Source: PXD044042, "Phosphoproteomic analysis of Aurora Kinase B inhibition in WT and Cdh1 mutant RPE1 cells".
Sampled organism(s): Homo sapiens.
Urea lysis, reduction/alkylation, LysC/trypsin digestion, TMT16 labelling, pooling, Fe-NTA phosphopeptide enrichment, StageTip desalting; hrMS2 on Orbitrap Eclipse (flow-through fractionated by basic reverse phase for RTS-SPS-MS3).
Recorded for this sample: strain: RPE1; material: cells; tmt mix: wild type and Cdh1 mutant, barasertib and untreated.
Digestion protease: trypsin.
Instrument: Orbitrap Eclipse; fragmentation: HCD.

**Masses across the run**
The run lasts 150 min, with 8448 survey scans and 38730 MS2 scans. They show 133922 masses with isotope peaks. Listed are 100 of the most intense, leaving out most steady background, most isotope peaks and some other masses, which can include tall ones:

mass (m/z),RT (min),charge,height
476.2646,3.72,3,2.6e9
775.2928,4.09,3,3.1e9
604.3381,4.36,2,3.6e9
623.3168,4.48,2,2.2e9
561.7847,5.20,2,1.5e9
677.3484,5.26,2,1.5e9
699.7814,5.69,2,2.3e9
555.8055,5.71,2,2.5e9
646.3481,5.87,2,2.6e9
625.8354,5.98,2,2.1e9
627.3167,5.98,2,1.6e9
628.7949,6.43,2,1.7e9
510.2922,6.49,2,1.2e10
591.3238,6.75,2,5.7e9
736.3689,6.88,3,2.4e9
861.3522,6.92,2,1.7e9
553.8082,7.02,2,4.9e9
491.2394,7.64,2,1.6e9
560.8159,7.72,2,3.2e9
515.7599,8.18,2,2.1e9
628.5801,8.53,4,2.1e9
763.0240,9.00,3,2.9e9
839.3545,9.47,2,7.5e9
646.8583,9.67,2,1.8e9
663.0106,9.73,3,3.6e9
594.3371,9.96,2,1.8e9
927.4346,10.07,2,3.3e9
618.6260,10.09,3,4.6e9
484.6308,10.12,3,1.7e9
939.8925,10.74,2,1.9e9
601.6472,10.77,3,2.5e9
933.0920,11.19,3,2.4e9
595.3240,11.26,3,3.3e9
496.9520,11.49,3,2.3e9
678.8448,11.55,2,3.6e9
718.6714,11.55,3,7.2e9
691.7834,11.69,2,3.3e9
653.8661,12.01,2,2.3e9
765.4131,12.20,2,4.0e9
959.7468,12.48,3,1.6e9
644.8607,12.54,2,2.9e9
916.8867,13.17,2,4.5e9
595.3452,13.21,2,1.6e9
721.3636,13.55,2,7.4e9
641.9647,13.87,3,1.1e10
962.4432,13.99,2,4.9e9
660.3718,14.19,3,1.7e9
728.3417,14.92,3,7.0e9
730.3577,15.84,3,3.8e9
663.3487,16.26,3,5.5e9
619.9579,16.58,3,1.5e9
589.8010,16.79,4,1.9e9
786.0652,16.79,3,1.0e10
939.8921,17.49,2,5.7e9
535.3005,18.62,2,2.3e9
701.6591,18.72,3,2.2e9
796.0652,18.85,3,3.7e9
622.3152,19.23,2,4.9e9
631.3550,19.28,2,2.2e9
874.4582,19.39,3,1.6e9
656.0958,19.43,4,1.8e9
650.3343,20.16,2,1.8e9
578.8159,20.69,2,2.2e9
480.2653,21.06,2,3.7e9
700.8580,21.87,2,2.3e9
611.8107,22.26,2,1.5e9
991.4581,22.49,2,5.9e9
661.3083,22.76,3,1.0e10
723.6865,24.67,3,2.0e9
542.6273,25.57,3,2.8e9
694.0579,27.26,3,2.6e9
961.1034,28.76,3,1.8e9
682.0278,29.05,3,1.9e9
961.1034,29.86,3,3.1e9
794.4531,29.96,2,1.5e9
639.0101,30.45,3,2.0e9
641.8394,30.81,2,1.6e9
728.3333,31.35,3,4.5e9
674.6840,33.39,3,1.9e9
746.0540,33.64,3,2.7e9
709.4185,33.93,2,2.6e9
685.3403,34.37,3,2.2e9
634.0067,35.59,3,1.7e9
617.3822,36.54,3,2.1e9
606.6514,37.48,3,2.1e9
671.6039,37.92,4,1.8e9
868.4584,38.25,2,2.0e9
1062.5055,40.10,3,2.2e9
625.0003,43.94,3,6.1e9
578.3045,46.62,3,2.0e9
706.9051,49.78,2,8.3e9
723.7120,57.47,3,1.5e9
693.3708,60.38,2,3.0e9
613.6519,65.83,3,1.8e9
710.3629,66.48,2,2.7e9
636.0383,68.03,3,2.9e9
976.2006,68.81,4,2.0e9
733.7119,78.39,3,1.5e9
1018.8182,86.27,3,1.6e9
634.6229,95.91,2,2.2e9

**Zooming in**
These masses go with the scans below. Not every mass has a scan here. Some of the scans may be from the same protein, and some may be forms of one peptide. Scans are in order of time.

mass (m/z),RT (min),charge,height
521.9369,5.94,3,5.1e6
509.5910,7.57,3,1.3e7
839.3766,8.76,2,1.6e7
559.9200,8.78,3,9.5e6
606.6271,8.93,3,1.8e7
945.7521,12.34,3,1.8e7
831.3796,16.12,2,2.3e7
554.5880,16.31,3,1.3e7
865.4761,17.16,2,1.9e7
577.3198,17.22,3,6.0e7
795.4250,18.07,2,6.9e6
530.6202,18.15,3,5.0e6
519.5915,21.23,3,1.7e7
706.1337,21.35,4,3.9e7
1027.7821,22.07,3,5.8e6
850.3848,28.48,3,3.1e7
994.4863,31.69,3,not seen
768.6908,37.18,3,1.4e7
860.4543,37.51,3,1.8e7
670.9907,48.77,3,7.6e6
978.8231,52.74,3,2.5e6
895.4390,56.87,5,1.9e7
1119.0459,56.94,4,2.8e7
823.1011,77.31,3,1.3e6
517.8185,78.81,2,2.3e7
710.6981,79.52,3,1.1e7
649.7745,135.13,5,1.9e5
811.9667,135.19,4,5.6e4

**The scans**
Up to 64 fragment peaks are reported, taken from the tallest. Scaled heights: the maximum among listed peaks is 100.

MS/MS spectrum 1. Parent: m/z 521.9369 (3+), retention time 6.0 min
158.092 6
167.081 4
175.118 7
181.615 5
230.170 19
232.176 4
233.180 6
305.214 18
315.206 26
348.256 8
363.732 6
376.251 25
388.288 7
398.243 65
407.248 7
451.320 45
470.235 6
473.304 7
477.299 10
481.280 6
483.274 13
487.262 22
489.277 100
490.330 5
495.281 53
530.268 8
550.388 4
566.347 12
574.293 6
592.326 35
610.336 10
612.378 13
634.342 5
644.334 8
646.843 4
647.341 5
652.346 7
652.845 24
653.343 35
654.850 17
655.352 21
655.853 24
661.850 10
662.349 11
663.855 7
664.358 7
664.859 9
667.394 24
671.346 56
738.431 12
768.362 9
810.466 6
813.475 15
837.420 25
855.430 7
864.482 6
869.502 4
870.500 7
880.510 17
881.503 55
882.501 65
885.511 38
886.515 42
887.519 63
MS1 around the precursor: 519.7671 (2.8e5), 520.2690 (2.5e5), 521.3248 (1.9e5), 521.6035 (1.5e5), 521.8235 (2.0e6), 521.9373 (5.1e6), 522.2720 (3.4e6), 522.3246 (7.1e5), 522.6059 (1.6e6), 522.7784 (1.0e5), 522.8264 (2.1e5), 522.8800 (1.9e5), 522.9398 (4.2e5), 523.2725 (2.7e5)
Leading candidate: (+304.21)-PARPS(+79.97)PSPTGGR (confidence 0.99)
From: Centrosomal protein CCDC61 (CCDC61, Q9Y6R9)
Peak assignments:
precursor-H3PO4(3+)	489.277
b5-H3PO4(2+)	398.243
y7	671.346
b3(2+)	315.206
y9-H3PO4	837.420
y5	487.262
cleaved tag	305.214
b3-NH3	612.378
b7-H2O(2+)	530.268
y1	175.118
b2	473.304
b4(2+)	363.732
y6	574.293
y5-NH3	470.235
y1-NH3	158.092

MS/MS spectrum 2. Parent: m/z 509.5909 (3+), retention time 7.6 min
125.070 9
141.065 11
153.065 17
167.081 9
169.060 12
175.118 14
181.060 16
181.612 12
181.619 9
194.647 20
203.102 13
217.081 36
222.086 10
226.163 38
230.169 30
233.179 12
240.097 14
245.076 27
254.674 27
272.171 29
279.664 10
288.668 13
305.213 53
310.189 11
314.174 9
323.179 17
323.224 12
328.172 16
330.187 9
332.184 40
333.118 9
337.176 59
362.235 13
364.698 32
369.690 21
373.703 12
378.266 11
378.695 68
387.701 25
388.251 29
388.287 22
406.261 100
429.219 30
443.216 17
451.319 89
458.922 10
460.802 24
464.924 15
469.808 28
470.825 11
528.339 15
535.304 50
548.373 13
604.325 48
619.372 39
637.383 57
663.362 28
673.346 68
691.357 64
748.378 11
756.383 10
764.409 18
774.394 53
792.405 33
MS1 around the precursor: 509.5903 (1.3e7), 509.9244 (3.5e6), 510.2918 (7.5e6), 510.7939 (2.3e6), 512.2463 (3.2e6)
Leading candidate: (+304.21)-TES(+79.97)STEGK(+304.21) (confidence 0.80); (+304.21)-TESS(+79.97)TEGK(+304.21) (confidence 0.15)
Localization is not certain.
From: Matrin-3 (MATR3, P43243)
Peak assignments, assuming the first:
b1	406.261
y1	451.319
b4-H3PO4	691.357
y3	637.383
cleaved tag	305.213
b2	535.304
b3-H3PO4	604.325
y3-H2O	619.372
y1(2+)	226.163
b5-H3PO4	792.405
y2(2+)	254.674
y3-H2O(2+)	310.189
a1	378.266

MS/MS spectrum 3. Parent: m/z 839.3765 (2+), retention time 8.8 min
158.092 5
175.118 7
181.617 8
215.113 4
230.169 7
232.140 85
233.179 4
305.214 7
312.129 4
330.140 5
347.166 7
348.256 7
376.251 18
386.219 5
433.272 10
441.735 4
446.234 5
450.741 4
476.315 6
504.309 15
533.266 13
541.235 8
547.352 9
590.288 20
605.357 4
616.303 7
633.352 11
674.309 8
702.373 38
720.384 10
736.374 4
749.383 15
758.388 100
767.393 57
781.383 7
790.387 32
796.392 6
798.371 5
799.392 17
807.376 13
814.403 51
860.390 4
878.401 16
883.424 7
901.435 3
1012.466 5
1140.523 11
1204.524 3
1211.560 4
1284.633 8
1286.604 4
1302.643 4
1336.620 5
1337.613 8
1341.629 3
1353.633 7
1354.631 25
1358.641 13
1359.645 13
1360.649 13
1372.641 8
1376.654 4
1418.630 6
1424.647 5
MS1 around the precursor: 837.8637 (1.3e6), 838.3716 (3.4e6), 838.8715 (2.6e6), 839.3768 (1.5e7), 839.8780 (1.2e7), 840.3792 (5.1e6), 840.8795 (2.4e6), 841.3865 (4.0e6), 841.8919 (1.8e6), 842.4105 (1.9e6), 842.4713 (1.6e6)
Leading candidate: (+304.21)-AGAES(+79.97)PTM(+15.99)SVDGR (confidence 0.98)
From: Zinc finger protein 217 (ZNF217, O75362)
Peak assignments:
y2	232.140
y8-CH4SO	814.403
b5-H3PO4	702.373
precursor-H3PO4(2+)	790.387
b1	376.251
y8	878.401
b3	504.309
precursor-CH4SO(2+)	807.376
y5	533.266
b4	633.352
b2	433.272
y3	347.166
y1	175.118
y6-CH4SO	616.303
a1	348.256
cleaved tag	305.214
a3	476.315
y4	446.234
y1-NH3	158.092
y3-NH3	330.140
a4	605.357
y2-NH3	215.113
y8-H2O	860.390
y12-H3PO4	1204.524

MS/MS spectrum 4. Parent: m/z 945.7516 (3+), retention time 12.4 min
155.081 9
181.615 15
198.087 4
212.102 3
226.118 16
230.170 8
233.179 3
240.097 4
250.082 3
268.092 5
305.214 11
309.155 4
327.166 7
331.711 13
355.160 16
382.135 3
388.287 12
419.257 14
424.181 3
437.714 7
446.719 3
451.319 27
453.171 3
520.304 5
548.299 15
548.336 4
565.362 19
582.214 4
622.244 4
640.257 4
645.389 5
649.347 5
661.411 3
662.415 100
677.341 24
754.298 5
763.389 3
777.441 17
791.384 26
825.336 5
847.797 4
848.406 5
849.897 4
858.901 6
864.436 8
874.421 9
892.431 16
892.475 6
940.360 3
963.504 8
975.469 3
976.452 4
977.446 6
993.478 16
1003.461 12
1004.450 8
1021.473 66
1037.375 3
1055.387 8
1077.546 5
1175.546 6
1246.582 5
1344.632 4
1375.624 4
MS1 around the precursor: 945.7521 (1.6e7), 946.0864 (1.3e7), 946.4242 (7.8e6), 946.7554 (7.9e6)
Leading candidate: (+304.21)-NEENTEPGAES(+79.97)SENADDPNK(+304.21) (confidence 0.50); (+304.21)-NEENTEPGAESS(+79.97)ENADDPNK(+304.21) (confidence 0.50)
Localization is not certain.
From: Matrin-3 (MATR3, P43243)
Peak assignments, assuming the first:
y3	662.415
b6	1021.473
y1	451.319
b4	791.384
b3	677.341
y2	565.362
y4	777.441
a6	993.478
b5	892.431
internal PGA	226.118
internal EPGA	355.160
b2	548.299
b1	419.257
y3(2+)	331.711
b6-H2O	1003.461
cleaved tag	305.214
internal PG	155.081
b5-H2O	874.421
b6-NH3	1004.450
a5	864.436
y6	963.504
b8	1175.546
y5	892.475
y14-H3PO4(2+)	858.901
b9	1246.582
y3-NH3	645.389
a2	520.304
a3	649.347
y7	1077.546
b10	1375.624
y2-NH3	548.336
a4	763.389
internal PN	212.102

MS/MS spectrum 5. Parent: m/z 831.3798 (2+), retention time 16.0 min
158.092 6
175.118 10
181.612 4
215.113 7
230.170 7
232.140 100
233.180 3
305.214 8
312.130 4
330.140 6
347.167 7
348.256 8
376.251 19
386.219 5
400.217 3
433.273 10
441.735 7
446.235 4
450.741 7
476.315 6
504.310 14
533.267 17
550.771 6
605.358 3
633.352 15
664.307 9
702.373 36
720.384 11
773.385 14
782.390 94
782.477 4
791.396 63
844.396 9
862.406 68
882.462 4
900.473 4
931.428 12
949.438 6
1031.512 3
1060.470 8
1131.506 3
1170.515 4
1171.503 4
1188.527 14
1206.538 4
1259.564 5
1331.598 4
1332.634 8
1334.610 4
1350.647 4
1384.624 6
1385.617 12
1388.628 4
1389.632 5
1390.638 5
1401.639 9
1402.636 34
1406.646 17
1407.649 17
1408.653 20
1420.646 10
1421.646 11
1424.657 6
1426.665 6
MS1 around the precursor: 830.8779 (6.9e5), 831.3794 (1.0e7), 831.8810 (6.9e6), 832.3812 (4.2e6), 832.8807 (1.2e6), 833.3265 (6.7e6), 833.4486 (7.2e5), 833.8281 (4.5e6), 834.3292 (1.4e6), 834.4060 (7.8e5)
Compared with scan 3, this peptide measures about 15.99 Da lighter. Recurring here: that scan's b2, b3, b4, y1, y2, y3, y4 and y5. Shifted by that mass: that scan's y8 to 862.406.
Leading candidate: (+304.21)-AGAES(+79.97)PTMSVDGR (confidence 0.98)
From: Zinc finger protein 217 (ZNF217, O75362)
Peak assignments:
y2	232.140
precursor-H3PO4(2+)	782.390
y8	862.406
b5-H3PO4	702.373
b1	376.251
y5	533.267
b4	633.352
y12-H3PO4	1188.527
b3	504.310
y9-H3PO4	931.428
y1	175.118
b2	433.273
y8-H2O	844.396
y6	664.307
a1	348.256
b11-H3PO4	1332.634
cleaved tag	305.214
y10-H3PO4	1060.470
y2-NH3	215.113
y3	347.167
a3	476.315
y3-NH3	330.140
y1-NH3	158.092
b7-H3PO4	900.473
y4	446.235
b8-H3PO4	1031.512
y11-H3PO4	1131.506
a4	605.358

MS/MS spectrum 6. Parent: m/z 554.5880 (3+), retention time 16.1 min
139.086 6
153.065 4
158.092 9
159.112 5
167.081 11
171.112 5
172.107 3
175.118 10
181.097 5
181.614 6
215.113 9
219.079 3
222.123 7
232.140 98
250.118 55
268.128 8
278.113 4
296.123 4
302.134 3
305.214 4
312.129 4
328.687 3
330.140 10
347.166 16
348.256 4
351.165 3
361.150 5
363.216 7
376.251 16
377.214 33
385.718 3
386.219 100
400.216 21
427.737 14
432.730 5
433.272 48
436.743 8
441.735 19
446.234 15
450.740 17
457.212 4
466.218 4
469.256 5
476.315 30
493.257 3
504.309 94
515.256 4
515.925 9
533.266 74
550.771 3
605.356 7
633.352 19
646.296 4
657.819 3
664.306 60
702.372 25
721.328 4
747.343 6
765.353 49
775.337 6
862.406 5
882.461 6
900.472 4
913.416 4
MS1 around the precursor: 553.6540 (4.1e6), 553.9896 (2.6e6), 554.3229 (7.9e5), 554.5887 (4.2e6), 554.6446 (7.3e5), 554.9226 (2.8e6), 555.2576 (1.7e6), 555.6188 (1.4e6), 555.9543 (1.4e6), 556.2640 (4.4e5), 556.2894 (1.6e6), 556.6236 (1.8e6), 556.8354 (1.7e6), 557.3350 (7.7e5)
The same neutral mass as scan 5, in a different charge state and at about the same time. Recurring here: that scan's b4, y1, y2, y3, y4, y5, y6 and y8.
Leading candidate: (+304.21)-AGAES(+79.97)PTMSVDGR (confidence 0.99)
From: Zinc finger protein 217 (ZNF217, O75362)
Peak assignments:
y2	232.140
b3	504.309
y5	533.266
y6	664.306
y7	765.353
b2	433.272
a3	476.315
b5-H3PO4	702.372
b4	633.352
y3	347.166
b1	376.251
y4	446.234
y1	175.118
y3-NH3	330.140
y1-NH3	158.092
y2-NH3	215.113
a4	605.356
y7-H2O	747.343
y8	862.406
cleaved tag	305.214
a1	348.256
b7-H3PO4	900.472
y9-H3PO4(2+)	466.218
y6-H2O	646.296
y5-H2O	515.256
internal SVD	302.134
internal MS	219.079

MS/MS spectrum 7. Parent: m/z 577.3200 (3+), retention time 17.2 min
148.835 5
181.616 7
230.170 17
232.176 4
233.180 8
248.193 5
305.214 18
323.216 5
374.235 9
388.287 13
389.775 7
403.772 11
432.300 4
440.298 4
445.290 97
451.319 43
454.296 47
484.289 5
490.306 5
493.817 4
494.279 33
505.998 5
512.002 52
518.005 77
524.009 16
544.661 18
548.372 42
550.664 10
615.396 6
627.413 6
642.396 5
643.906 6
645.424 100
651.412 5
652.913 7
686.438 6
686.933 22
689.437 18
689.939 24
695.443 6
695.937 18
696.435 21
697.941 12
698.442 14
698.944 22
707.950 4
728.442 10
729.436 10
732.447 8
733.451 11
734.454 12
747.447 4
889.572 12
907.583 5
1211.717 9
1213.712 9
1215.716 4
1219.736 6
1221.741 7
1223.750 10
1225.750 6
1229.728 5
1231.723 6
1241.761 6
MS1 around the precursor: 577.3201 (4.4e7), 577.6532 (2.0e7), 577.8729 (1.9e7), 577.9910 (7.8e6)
Leading candidate: (+304.21)-S(+79.97)QVRTEPPK(+304.21) (confidence 0.85); (+304.21)-SQVRT(+79.97)EPPK(+304.21) (confidence 0.05)
Localization is not certain.
From: Zinc finger protein 217 (ZNF217, O75362)
Peak assignments, assuming the first:
y3	645.424
y1	451.319
y2	548.372
b6-H3PO4(2+)	494.279
cleaved tag	305.214
precursor-H3PO4(3+)	544.661
y3-H2O	627.413
y3(2+)	323.216

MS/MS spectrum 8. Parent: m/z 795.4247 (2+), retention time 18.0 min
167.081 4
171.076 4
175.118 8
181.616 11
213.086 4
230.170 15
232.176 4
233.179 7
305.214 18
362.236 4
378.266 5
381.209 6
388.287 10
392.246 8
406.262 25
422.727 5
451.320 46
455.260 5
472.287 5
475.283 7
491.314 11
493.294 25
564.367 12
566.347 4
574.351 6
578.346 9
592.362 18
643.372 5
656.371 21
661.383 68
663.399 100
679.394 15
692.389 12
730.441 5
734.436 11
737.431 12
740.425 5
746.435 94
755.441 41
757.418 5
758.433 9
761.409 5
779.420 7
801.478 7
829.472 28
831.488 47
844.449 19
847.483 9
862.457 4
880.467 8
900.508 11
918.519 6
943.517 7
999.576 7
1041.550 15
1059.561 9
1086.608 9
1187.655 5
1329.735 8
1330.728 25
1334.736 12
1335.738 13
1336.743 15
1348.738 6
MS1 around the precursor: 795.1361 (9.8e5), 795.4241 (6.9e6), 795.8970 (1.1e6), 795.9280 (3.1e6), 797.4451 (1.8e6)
Leading candidate: (+304.21)-TSVS(+79.97)PAPDK(+304.21) (confidence 0.99)
From: Zinc finger protein 217 (ZNF217, O75362)
Peak assignments:
y3	663.399
precursor-H3PO4(2+)	746.435
b4-H3PO4	661.383
y5	831.488
y1	451.320
b6-H3PO4	829.472
b1	406.262
b2	493.294
b3	592.362
cleaved tag	305.214
b8-H3PO4	1041.550
a3	564.367
y4	734.436
y6-H3PO4	900.508
b5-H3PO4	758.433
y8-H3PO4	1086.608
b2-H2O	475.283
y7-H3PO4	999.576
b3-H2O	574.351
a1	378.266
internal PD	213.086
y2	566.347

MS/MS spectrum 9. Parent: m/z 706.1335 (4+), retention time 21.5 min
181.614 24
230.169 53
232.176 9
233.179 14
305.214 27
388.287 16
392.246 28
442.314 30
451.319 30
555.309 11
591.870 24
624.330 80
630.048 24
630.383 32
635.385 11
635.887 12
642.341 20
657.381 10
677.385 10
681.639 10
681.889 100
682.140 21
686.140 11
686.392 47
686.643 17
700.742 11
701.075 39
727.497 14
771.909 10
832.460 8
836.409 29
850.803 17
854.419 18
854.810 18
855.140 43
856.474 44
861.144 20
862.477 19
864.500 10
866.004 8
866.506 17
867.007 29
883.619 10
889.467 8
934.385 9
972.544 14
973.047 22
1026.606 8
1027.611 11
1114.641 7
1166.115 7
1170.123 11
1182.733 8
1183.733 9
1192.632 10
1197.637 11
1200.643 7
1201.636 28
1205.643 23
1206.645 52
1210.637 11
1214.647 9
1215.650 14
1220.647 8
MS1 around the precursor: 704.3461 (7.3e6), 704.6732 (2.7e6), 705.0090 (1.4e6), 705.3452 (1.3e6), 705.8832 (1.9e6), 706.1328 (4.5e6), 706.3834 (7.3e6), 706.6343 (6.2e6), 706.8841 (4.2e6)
Leading candidate: (+304.21)-SYS(+79.97)PDGK(+304.21)ESPSDK(+304.21)K(+304.21) (confidence 0.70); (+304.21)-SYSPDGK(+304.21)ES(+79.97)PSDK(+304.21)K(+304.21) (confidence 0.25)
Localization is not certain.
From: Matrin-3 (MATR3, P43243)
Peak assignments, assuming the first:
b3-H3PO4	624.330
y9(3+) M+1	630.383
y1	451.319
y2(2+)	442.314
b5-H3PO4	836.409
b1	392.246
cleaved tag	305.214
y5(2+)	591.870
y9(3+)	630.048
y6(2+) M+1	635.887
y11(3+)	700.742
b2	555.309
y6(2+)	635.385
y2	883.619
precursor-H3PO4(4+)	681.639
b5	934.385
y5 M+1	1183.733
y5	1182.733

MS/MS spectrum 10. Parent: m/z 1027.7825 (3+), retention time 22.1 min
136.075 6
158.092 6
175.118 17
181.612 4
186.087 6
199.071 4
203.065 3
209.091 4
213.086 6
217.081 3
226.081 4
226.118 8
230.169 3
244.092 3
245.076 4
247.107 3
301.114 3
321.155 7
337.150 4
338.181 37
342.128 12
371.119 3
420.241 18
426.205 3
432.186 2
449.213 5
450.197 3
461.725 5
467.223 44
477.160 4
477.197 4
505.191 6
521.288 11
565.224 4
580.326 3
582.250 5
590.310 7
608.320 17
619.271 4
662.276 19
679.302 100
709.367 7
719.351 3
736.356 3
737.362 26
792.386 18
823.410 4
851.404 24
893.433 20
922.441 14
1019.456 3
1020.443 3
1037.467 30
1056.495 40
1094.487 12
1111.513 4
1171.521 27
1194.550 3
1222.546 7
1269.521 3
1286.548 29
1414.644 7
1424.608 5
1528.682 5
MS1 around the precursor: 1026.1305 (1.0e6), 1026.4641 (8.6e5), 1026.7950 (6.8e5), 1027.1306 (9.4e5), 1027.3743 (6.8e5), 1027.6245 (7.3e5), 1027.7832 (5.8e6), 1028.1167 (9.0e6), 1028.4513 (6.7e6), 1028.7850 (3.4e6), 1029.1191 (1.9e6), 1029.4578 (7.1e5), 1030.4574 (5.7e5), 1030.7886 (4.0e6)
Leading candidate: DTSENADGQSDENK(+304.21)DDYTIPDEYR (confidence 0.90)
From: Matrin-3 (MATR3, P43243)
Peak assignments:
y5	679.302
y3	467.223
y8	1056.495
y2	338.181
y10	1286.548
y9	1171.521
y7	893.433
y5-NH3	662.276
y6	792.386
y1	175.118
internal PDE	342.128
y2-NH3	321.155
internal PDEY	505.191
y1-NH3	158.092
internal PD	213.086
internal NA	186.087
imm Y	136.075
y4	582.250
y3-H2O	449.213
y22-NH3(2+)	1424.608
internal DE	245.076
internal EN-H2O	226.081
b2-H2O	199.071
y4-NH3	565.224
b2	217.081
internal NAD	301.114
internal SD	203.065
y3-NH3	450.197
y10-NH3	1269.521
internal EN	244.092

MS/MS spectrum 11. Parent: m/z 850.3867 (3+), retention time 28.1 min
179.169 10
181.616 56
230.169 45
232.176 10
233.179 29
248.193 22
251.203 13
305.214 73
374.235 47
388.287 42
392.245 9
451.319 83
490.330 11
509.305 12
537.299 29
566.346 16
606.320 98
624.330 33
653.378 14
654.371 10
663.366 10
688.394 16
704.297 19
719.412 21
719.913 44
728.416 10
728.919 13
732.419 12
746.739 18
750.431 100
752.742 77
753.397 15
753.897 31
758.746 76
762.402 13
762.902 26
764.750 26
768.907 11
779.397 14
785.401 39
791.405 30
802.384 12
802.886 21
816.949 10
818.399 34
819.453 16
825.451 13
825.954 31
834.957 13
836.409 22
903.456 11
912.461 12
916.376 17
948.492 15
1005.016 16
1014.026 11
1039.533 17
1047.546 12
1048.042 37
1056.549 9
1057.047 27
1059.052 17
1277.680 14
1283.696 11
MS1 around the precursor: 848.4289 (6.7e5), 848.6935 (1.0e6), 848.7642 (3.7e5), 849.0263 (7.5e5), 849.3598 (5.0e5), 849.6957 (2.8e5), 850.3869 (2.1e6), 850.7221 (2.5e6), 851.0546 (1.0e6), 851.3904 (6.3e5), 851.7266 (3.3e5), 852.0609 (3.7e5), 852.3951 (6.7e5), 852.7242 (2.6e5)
Leading candidate: (+304.21)-S(+79.97)YS(+79.97)PDGK(+304.21)ES(+79.97)PSDK(+304.21) (confidence 0.75); (+304.21)-SY(+79.97)S(+79.97)PDGK(+304.21)ES(+79.97)PSDK(+304.21) (confidence 0.05)
Localization is not certain.
From: Matrin-3 (MATR3, P43243), if the peptide is right
Peak assignments, assuming the first:
y4	750.431
y1	451.319
cleaved tag	305.214
b2-H3PO4	537.299
y8-H3PO4(2+)	719.412
b3-H3PO4	704.297
b5-H3PO4	916.376
y5-H3PO4	819.453
y2	566.346
y6-H3PO4	948.492
y3	653.378
y10-H3PO4(2+)	825.451
y4-H2O	732.419

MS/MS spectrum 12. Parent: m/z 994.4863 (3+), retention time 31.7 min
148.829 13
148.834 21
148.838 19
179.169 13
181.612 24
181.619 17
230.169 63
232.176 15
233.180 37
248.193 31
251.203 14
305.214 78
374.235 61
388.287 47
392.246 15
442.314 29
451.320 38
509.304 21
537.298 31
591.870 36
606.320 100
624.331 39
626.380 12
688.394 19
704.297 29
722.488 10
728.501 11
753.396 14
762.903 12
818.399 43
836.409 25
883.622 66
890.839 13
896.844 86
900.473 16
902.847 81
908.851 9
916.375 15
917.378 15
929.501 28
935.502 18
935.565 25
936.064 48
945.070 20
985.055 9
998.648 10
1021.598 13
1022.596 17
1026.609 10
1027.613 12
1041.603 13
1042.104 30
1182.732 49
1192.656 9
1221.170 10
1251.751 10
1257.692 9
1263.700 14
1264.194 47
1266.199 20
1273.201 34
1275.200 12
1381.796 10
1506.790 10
Leading candidate: (+304.21)-S(+79.97)YS(+79.97)PDGK(+304.21)ES(+79.97)PSDK(+304.21)K(+304.21) (confidence 0.95)
From: Matrin-3 (MATR3, P43243)
Peak assignments:
cleaved tag	305.214
y2	883.622
y5	1182.732
y9-H3PO4(2+) M+1	936.064
y1	451.320
y5(2+)	591.870
b2-H3PO4	537.298
y11-H3PO4(2+) M+1	1042.104
y2(2+)	442.314
b3-H3PO4	704.297
y9-H3PO4(2+)	935.565
b5-H3PO4 M+1	917.378
b5-H3PO4	916.375
y11-H3PO4(2+)	1041.603
y6-H3PO4(2+)	626.380
y3	998.648
y6-H3PO4	1251.751

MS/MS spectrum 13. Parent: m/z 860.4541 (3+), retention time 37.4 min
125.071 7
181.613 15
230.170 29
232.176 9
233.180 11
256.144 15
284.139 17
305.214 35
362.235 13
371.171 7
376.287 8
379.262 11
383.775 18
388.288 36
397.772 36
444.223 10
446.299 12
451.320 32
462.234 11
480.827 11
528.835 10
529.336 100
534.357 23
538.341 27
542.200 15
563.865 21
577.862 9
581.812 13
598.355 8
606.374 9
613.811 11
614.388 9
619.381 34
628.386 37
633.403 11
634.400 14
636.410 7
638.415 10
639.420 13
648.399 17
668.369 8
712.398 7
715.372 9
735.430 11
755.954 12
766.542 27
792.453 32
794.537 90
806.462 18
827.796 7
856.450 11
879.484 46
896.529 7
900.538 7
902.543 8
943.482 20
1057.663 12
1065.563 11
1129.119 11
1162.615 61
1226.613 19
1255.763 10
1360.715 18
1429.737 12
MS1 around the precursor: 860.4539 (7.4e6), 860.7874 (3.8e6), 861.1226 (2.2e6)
Leading candidate: (+304.21)-GK(+304.21)PPS(+79.97)PTPWSGSNM(+15.99)K(+304.21) (confidence 0.95)
From: Centrosomal protein CCDC61 (CCDC61, Q9Y6R9)
Peak assignments:
b5-H3PO4(2+)	529.336
b2	794.537
y8-CH4SO	1162.615
y6-CH4SO	879.484
b7-H3PO4(2+)	628.386
b2(2+)	397.772
cleaved tag	305.214
y5-CH4SO	792.453
y1	451.320
a2	766.542
y2-CH4SO	534.357
y6	943.482
y8	1226.613
y10-CH4SO	1360.715
y3-CH4SO	648.399
b1	362.235
y8-CH4SO(2+)	581.812
b5-H3PO4	1057.663
b3(2+)	446.299
y5	856.450
y8(2+)	613.811
y4-CH4SO	735.430
y7-CH4SO	1065.563
b7-H3PO4	1255.763
b6-H3PO4(2+)	577.862
y2	598.355
b7-H2O(2+)	668.369
precursor-H3PO4(3+)	827.796
internal PWS	371.171
y3	712.398

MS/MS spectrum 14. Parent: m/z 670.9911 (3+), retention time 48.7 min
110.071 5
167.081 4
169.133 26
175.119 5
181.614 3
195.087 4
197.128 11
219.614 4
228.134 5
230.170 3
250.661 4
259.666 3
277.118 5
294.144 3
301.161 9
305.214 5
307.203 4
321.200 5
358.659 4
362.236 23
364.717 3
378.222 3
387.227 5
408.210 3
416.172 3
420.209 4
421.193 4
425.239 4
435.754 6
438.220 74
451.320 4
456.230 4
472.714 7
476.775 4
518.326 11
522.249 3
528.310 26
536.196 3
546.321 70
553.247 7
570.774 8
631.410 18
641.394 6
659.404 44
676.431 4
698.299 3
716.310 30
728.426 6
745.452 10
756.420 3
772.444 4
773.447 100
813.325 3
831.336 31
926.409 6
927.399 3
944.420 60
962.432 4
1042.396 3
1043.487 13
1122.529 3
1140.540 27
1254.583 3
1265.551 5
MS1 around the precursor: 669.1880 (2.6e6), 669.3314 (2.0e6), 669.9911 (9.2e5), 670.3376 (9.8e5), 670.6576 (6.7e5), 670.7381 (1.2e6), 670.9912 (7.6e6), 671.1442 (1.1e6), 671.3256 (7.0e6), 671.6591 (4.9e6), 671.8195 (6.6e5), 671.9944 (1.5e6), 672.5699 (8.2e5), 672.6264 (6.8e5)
Leading candidate: (+304.21)-GPSLNPVLDYDHGS(+79.97)R (confidence 0.99)
From: Matrin-3 (MATR3, P43243)
Peak assignments:
b5	773.447
y4-H3PO4	438.220
b3	546.321
y8-H3PO4	944.420
b4	659.404
y7-H3PO4	831.336
y6-H3PO4	716.310
y10-H3PO4	1140.540
internal PV-CO	169.133
b3-H2O	528.310
b1	362.236
a4	631.410
y9-H3PO4	1043.487
internal PV	197.128
a3	518.326
a5	745.452
y3-H3PO4	301.161
y10-H3PO4(2+)	570.774
y8-H3PO4(2+)	472.714
y5-H3PO4	553.247
b4-H2O	641.394
y1	175.119
internal LN	228.134
cleaved tag	305.214
imm H	110.071
y4-H3PO4(2+)	219.614
internal PVLD	425.239
y6-H3PO4(2+)	358.659
internal HG	195.087
y7-H3PO4(2+)	416.172
y11-H3PO4	1254.583
y4	536.196
y9-H3PO4(2+)	522.249
y8	1042.396
b5-NH3	756.420

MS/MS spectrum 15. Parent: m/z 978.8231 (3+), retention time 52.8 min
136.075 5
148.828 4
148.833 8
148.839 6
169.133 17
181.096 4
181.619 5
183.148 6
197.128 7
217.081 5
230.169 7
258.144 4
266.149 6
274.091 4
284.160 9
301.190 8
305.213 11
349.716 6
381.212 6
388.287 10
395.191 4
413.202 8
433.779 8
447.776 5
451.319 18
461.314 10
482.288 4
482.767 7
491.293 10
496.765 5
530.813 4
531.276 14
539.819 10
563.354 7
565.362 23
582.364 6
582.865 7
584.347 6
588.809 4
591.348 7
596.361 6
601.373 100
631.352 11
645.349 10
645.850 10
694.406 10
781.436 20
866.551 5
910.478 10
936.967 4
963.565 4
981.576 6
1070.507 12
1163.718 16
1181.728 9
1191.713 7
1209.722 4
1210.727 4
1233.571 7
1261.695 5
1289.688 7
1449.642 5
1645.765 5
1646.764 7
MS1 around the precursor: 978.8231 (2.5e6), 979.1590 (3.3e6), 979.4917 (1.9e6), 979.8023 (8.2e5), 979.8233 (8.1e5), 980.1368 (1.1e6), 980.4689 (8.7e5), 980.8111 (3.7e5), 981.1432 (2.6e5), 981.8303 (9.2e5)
Leading candidate: (+304.21)-RAS(+79.97)PPVSPIPVSEYC(+57.02)ESENK(+304.21) (confidence 0.99)
From: Centrosomal protein kizuna (KIZ, Q2M2Z5)
Peak assignments:
b3-H3PO4	601.373
y2	565.362
y4	781.436
y1	451.319
internal PV-CO	169.133
b7-H2O(2+)	531.276
y6	1070.507
cleaved tag	305.213
b9(2+) M+1	645.850
b8-H3PO4(2+)	539.819
b9(2+)	645.349
y3	694.406
y5	910.478
b7-H3PO4(2+)	491.293
b1	461.314
internal PVS	284.160
internal PVSE	413.202
b3-H3PO4(2+)	301.190
b9-H3PO4	1191.713
internal PV	197.128
b9	1289.688
internal PPVSPI	591.348
y11 M+1	1646.764
y7	1233.571
b9-H3PO4(2+)	596.361
internal PVS-H2O	266.149
b4-H3PO4(2+)	349.716
internal PPVS	381.212
b7-H3PO4	981.576
y9	1449.642
imm Y	136.075
b6(2+)	496.765
b6-H3PO4(2+)	447.776
a9	1261.695
y11	1645.765
internal SE	217.081
b8(2+)	588.809

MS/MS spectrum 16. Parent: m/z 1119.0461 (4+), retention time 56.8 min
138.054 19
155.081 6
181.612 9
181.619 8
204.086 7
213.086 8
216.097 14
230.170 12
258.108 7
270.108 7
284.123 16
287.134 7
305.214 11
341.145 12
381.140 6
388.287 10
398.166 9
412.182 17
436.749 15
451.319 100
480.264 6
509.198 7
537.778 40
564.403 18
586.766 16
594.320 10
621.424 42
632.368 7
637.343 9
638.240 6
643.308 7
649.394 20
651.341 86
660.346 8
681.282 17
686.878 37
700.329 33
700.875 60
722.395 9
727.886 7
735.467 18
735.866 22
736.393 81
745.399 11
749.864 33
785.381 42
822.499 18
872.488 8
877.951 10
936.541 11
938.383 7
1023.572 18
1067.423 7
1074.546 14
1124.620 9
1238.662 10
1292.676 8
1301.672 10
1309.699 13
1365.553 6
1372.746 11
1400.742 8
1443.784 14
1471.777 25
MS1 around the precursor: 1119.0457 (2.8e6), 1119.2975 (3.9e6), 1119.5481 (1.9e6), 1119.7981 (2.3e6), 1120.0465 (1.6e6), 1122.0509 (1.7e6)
Leading candidate: (+304.21)-STRPGS(+79.97)SDINVAPGEQGPDQEETNTLVANTSNSNGLK(+304.21) (confidence 0.90)
From: Proton-coupled zinc antiporter SLC30A1 (SLC30A1, Q9Y6M5)
Peak assignments:
y1	451.319
b10-H3PO4(2+)	651.341
b12-H3PO4(2+)	736.393
b11-H3PO4(2+)	700.875
b12(2+)	785.381
y3	621.424
b8-H3PO4(2+)	537.778
b10(2+)	700.329
b11(2+)	749.864
b12-H3PO4	1471.777
b3	649.394
y4	735.467
y5	822.499
y2	564.403
y7	1023.572
internal PGEQ	412.182
internal PGE	284.123
b8(2+)	586.766
b6-H3PO4(2+)	436.749
internal TN	216.097
b8-H3PO4	1074.546
y10	1309.699
internal PDQ	341.145
cleaved tag	305.214
y6	936.541
b9-H3PO4(2+)	594.320
b15-H3PO4(2+)	877.951
y9	1238.662
b10-H3PO4	1301.672
internal QGPD	398.166
y8	1124.620
b11-H3PO4	1400.742
internal PD	213.086
b6-H3PO4	872.488
y10-NH3	1292.676
b9(2+)	643.308
internal ANT	287.134
b3-NH3	632.368
internal EQ	258.108
internal GPD	270.108
b7-H3PO4(2+)	480.264
internal PG	155.081

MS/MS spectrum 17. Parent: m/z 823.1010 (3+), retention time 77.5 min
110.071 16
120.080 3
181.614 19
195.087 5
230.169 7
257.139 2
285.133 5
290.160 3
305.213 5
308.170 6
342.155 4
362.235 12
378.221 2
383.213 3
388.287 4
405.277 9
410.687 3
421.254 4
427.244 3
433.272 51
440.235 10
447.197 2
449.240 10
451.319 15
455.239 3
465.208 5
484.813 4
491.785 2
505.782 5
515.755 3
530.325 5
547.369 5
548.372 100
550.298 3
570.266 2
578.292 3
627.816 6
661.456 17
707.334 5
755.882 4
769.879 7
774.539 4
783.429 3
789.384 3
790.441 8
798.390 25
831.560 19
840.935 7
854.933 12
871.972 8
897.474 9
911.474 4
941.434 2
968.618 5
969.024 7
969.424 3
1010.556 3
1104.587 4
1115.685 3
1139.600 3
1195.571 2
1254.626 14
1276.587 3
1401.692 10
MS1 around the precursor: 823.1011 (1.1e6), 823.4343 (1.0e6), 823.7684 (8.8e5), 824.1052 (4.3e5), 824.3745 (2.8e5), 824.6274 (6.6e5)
Leading candidate: (+304.21)-GAPPSS(+79.97)NIEDFHGLLPK(+304.21) (confidence 0.55); (+304.21)-GAPPS(+79.97)SNIEDFHGLLPK(+304.21) (confidence 0.45)
Localization is not certain.
From: Matrin-3 (MATR3, P43243)
Peak assignments, assuming the first:
y2	548.372
b2	433.272
b13-H3PO4(2+)	798.390
y5	831.560
y3	661.456
imm H	110.071
y1	451.319
b10-H3PO4	1254.626
b14-H3PO4(2+)	854.933
b1	362.235
b11-H3PO4	1401.692
a2	405.277
b7-H3PO4	897.474
y13-H3PO4(2+)	871.972
precursor-H3PO4(3+)	790.441
y15-H3PO4(2+)	969.024
b12-H3PO4(2+)	769.879
internal HGL	308.170
b3	530.325
internal FH	285.133
internal HG	195.087
y6	968.618
cleaved tag	305.213
internal FHG	342.155
b15-H3PO4(2+)	911.474
y6(2+)	484.813
y4	774.539
internal HGLL	421.254
b9-H3PO4	1139.600
b8-H3PO4	1010.556
imm F	120.080
internal FHGL	455.239
b6-H3PO4	783.429
y7	1115.685
internal FH-CO	257.139

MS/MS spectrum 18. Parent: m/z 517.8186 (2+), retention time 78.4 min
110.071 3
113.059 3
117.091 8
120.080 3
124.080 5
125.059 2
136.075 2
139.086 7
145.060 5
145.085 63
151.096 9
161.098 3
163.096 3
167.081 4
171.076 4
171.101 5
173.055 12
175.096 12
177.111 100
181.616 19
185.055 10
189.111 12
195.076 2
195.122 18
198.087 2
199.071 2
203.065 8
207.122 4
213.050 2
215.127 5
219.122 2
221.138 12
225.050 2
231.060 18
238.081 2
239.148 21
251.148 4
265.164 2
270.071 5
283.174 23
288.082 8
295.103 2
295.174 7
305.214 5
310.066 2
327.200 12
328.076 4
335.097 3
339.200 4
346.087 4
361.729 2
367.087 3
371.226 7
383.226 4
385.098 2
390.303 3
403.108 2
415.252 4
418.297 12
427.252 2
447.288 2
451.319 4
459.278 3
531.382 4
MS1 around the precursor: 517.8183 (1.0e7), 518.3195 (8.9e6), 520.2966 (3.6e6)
Leading candidate: no reliable match

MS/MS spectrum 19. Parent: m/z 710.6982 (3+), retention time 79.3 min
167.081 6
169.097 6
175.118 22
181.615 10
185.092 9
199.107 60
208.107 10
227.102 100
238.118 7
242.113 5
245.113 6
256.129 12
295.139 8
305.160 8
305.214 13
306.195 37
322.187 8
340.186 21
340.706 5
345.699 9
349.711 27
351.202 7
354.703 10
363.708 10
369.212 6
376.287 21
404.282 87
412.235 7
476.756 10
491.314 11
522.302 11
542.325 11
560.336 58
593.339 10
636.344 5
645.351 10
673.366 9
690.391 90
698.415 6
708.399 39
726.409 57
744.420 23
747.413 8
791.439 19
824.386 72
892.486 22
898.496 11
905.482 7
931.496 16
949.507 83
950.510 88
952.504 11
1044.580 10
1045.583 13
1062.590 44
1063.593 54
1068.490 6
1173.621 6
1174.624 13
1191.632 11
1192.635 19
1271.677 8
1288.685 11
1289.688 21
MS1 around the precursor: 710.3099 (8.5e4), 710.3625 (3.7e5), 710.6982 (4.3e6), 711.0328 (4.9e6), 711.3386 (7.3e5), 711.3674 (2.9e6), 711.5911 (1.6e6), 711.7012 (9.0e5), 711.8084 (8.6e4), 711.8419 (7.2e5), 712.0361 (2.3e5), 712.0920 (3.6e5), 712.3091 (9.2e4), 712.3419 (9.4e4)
Leading candidate: (+304.21)-VSS(+79.97)PSPELGTTPASIFR (confidence 0.95)
From: GAS2-like protein 1 (GAS2L1, Q99501)
Peak assignments:
internal PE	227.102
y6	690.391
y9 M+1	950.510
b1	404.282
y9	949.507
b5-H2O	824.386
internal TP	199.107
b3-H3PO4	560.336
y10 M+1	1063.593
y10	1062.590
b5-H3PO4	744.420
y1	175.118
y8	892.486
a1	376.287
internal PEL	340.186
y7	791.439
y9-H2O	931.496
cleaved tag	305.214
y10-H2O M+1	1045.583
internal PAS	256.129
y4	522.302
b2	491.314
y11	1191.632
y12	1288.685
y5	593.339
y10-H2O	1044.580
y6-NH3	673.366
y6(2+)	345.699
internal PS	185.092
y2-NH3	305.160
y2	322.187
internal PAS-H2O	238.118
internal PS-H2O	167.081
y11-H2O	1173.621
internal PA	169.097
internal PASI	369.212
b7	1068.490

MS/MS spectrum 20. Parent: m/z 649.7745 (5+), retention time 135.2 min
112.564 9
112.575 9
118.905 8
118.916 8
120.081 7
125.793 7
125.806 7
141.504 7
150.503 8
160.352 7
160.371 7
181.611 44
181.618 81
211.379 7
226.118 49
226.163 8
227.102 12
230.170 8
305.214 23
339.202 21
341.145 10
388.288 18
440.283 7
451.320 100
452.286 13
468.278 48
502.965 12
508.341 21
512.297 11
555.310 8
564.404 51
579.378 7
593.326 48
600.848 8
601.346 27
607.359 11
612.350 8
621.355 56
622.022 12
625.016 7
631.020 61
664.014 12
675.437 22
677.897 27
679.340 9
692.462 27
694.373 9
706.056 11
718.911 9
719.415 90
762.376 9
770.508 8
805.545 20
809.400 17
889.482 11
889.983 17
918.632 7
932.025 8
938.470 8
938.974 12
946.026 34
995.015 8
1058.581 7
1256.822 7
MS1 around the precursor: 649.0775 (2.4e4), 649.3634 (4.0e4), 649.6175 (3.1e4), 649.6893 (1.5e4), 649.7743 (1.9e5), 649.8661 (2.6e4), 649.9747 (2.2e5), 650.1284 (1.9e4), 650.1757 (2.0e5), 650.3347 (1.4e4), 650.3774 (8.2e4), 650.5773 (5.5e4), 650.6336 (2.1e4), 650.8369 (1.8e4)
Leading candidate: (+304.21)-YPEDK(+304.21)IT(+79.97)PENLPQILLQLK(+304.21) (confidence 0.99)
From: Matrin-3 (MATR3, P43243)
Peak assignments:
y1	451.320
b7-H3PO4(2+)	719.415
b5(2+)	621.355
y2	564.404
internal PQ	226.118
b1	468.278
y13(2+)	946.026
b6(2+)	677.897
y3	692.462
cleaved tag	305.214
y3-NH3	675.437
internal LPQ	339.202
y4	805.545
b4	809.400
b10-H3PO4(2+) M+1	889.983
internal LPQI	452.286
b10(2+) M+1	938.974
internal PE	227.102
b10-H3PO4(2+)	889.482
internal PEN	341.145
internal PENLPQ	679.340
b3	694.373
b10(2+)	938.470
b11(2+)	995.015
y1(2+)	226.163
b5-H2O(2+)	612.350
b13-H3PO4(2+)	1058.581
y5	918.632
y8	1256.822
a1	440.283

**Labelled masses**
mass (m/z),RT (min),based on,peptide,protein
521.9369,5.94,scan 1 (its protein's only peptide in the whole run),(+304.21)-PARPS(+79.97)PSPTGGR,CCDC61 (rests on one peptide)
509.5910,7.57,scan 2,(+304.21)-TES(+79.97)STEGK(+304.21) (site uncertain),MATR3
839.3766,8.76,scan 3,(+304.21)-AGAES(+79.97)PTM(+15.99)SVDGR,ZNF217
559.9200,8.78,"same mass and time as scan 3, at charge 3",(+304.21)-AGAES(+79.97)PTM(+15.99)SVDGR,ZNF217
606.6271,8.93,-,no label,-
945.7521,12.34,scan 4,(+304.21)-NEENTEPGAES(+79.97)SENADDPNK(+304.21) (site uncertain),MATR3
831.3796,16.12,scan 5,(+304.21)-AGAES(+79.97)PTMSVDGR,ZNF217
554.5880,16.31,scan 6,(+304.21)-AGAES(+79.97)PTMSVDGR,ZNF217
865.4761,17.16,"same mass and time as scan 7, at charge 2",(+304.21)-S(+79.97)QVRTEPPK(+304.21) (site uncertain),ZNF217
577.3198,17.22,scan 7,(+304.21)-S(+79.97)QVRTEPPK(+304.21) (site uncertain),ZNF217
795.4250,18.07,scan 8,(+304.21)-TSVS(+79.97)PAPDK(+304.21),ZNF217
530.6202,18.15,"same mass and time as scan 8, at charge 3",(+304.21)-TSVS(+79.97)PAPDK(+304.21),ZNF217
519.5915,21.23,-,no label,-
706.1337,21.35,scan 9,(+304.21)-SYS(+79.97)PDGK(+304.21)ESPSDK(+304.21)K(+304.21) (site uncertain),MATR3
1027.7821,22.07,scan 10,DTSENADGQSDENK(+304.21)DDYTIPDEYR,MATR3
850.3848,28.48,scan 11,(+304.21)-S(+79.97)YS(+79.97)PDGK(+304.21)ES(+79.97)PSDK(+304.21) (uncertain),"MATR3, if the peptide is right"
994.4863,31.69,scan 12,(+304.21)-S(+79.97)YS(+79.97)PDGK(+304.21)ES(+79.97)PSDK(+304.21)K(+304.21),MATR3
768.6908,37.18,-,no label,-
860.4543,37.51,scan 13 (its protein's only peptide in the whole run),(+304.21)-GK(+304.21)PPS(+79.97)PTPWSGSNM(+15.99)K(+304.21),CCDC61 (rests on one peptide)
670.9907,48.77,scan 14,(+304.21)-GPSLNPVLDYDHGS(+79.97)R,MATR3
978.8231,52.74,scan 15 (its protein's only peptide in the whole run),(+304.21)-RAS(+79.97)PPVSPIPVSEYC(+57.02)ESENK(+304.21),KIZ (rests on one peptide)
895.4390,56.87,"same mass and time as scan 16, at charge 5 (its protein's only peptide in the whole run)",(+304.21)-STRPGS(+79.97)SDINVAPGEQGPDQEETNTLVANTSNSNGLK(+304.21),SLC30A1 (rests on one peptide)
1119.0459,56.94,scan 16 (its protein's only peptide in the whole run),(+304.21)-STRPGS(+79.97)SDINVAPGEQGPDQEETNTLVANTSNSNGLK(+304.21),SLC30A1 (rests on one peptide)
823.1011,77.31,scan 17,(+304.21)-GAPPSS(+79.97)NIEDFHGLLPK(+304.21) (site uncertain),MATR3
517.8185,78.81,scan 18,no label,-
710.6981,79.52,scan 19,(+304.21)-VSS(+79.97)PSPELGTTPASIFR,GAS2L1
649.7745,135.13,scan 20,(+304.21)-YPEDK(+304.21)IT(+79.97)PENLPQILLQLK(+304.21),MATR3
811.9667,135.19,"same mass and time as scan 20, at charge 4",(+304.21)-YPEDK(+304.21)IT(+79.97)PENLPQILLQLK(+304.21),MATR3

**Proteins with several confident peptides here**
- Scans 1 and 13: 2 peptides of Centrosomal protein CCDC61 (CCDC61, Q9Y6R9). These scans cover residues 330-341 and 443-457 of its 512 residues.
- Scans 2, 4, 9, 10, 12, 14, 17 and 20: 7 peptides of Matrin-3 (MATR3, P43243). These scans cover residues 128-146, 193-207, 271-287, 596-609, 618-625 and 737-780 of its 847 residues. Scan 11 may belong here too.
- Scans 3, 5, 6, 7 and 8: 3 peptides of Zinc finger protein 217 (ZNF217, O75362). These scans cover residues 111-119, 403-415 and 845-853 of its 1048 residues.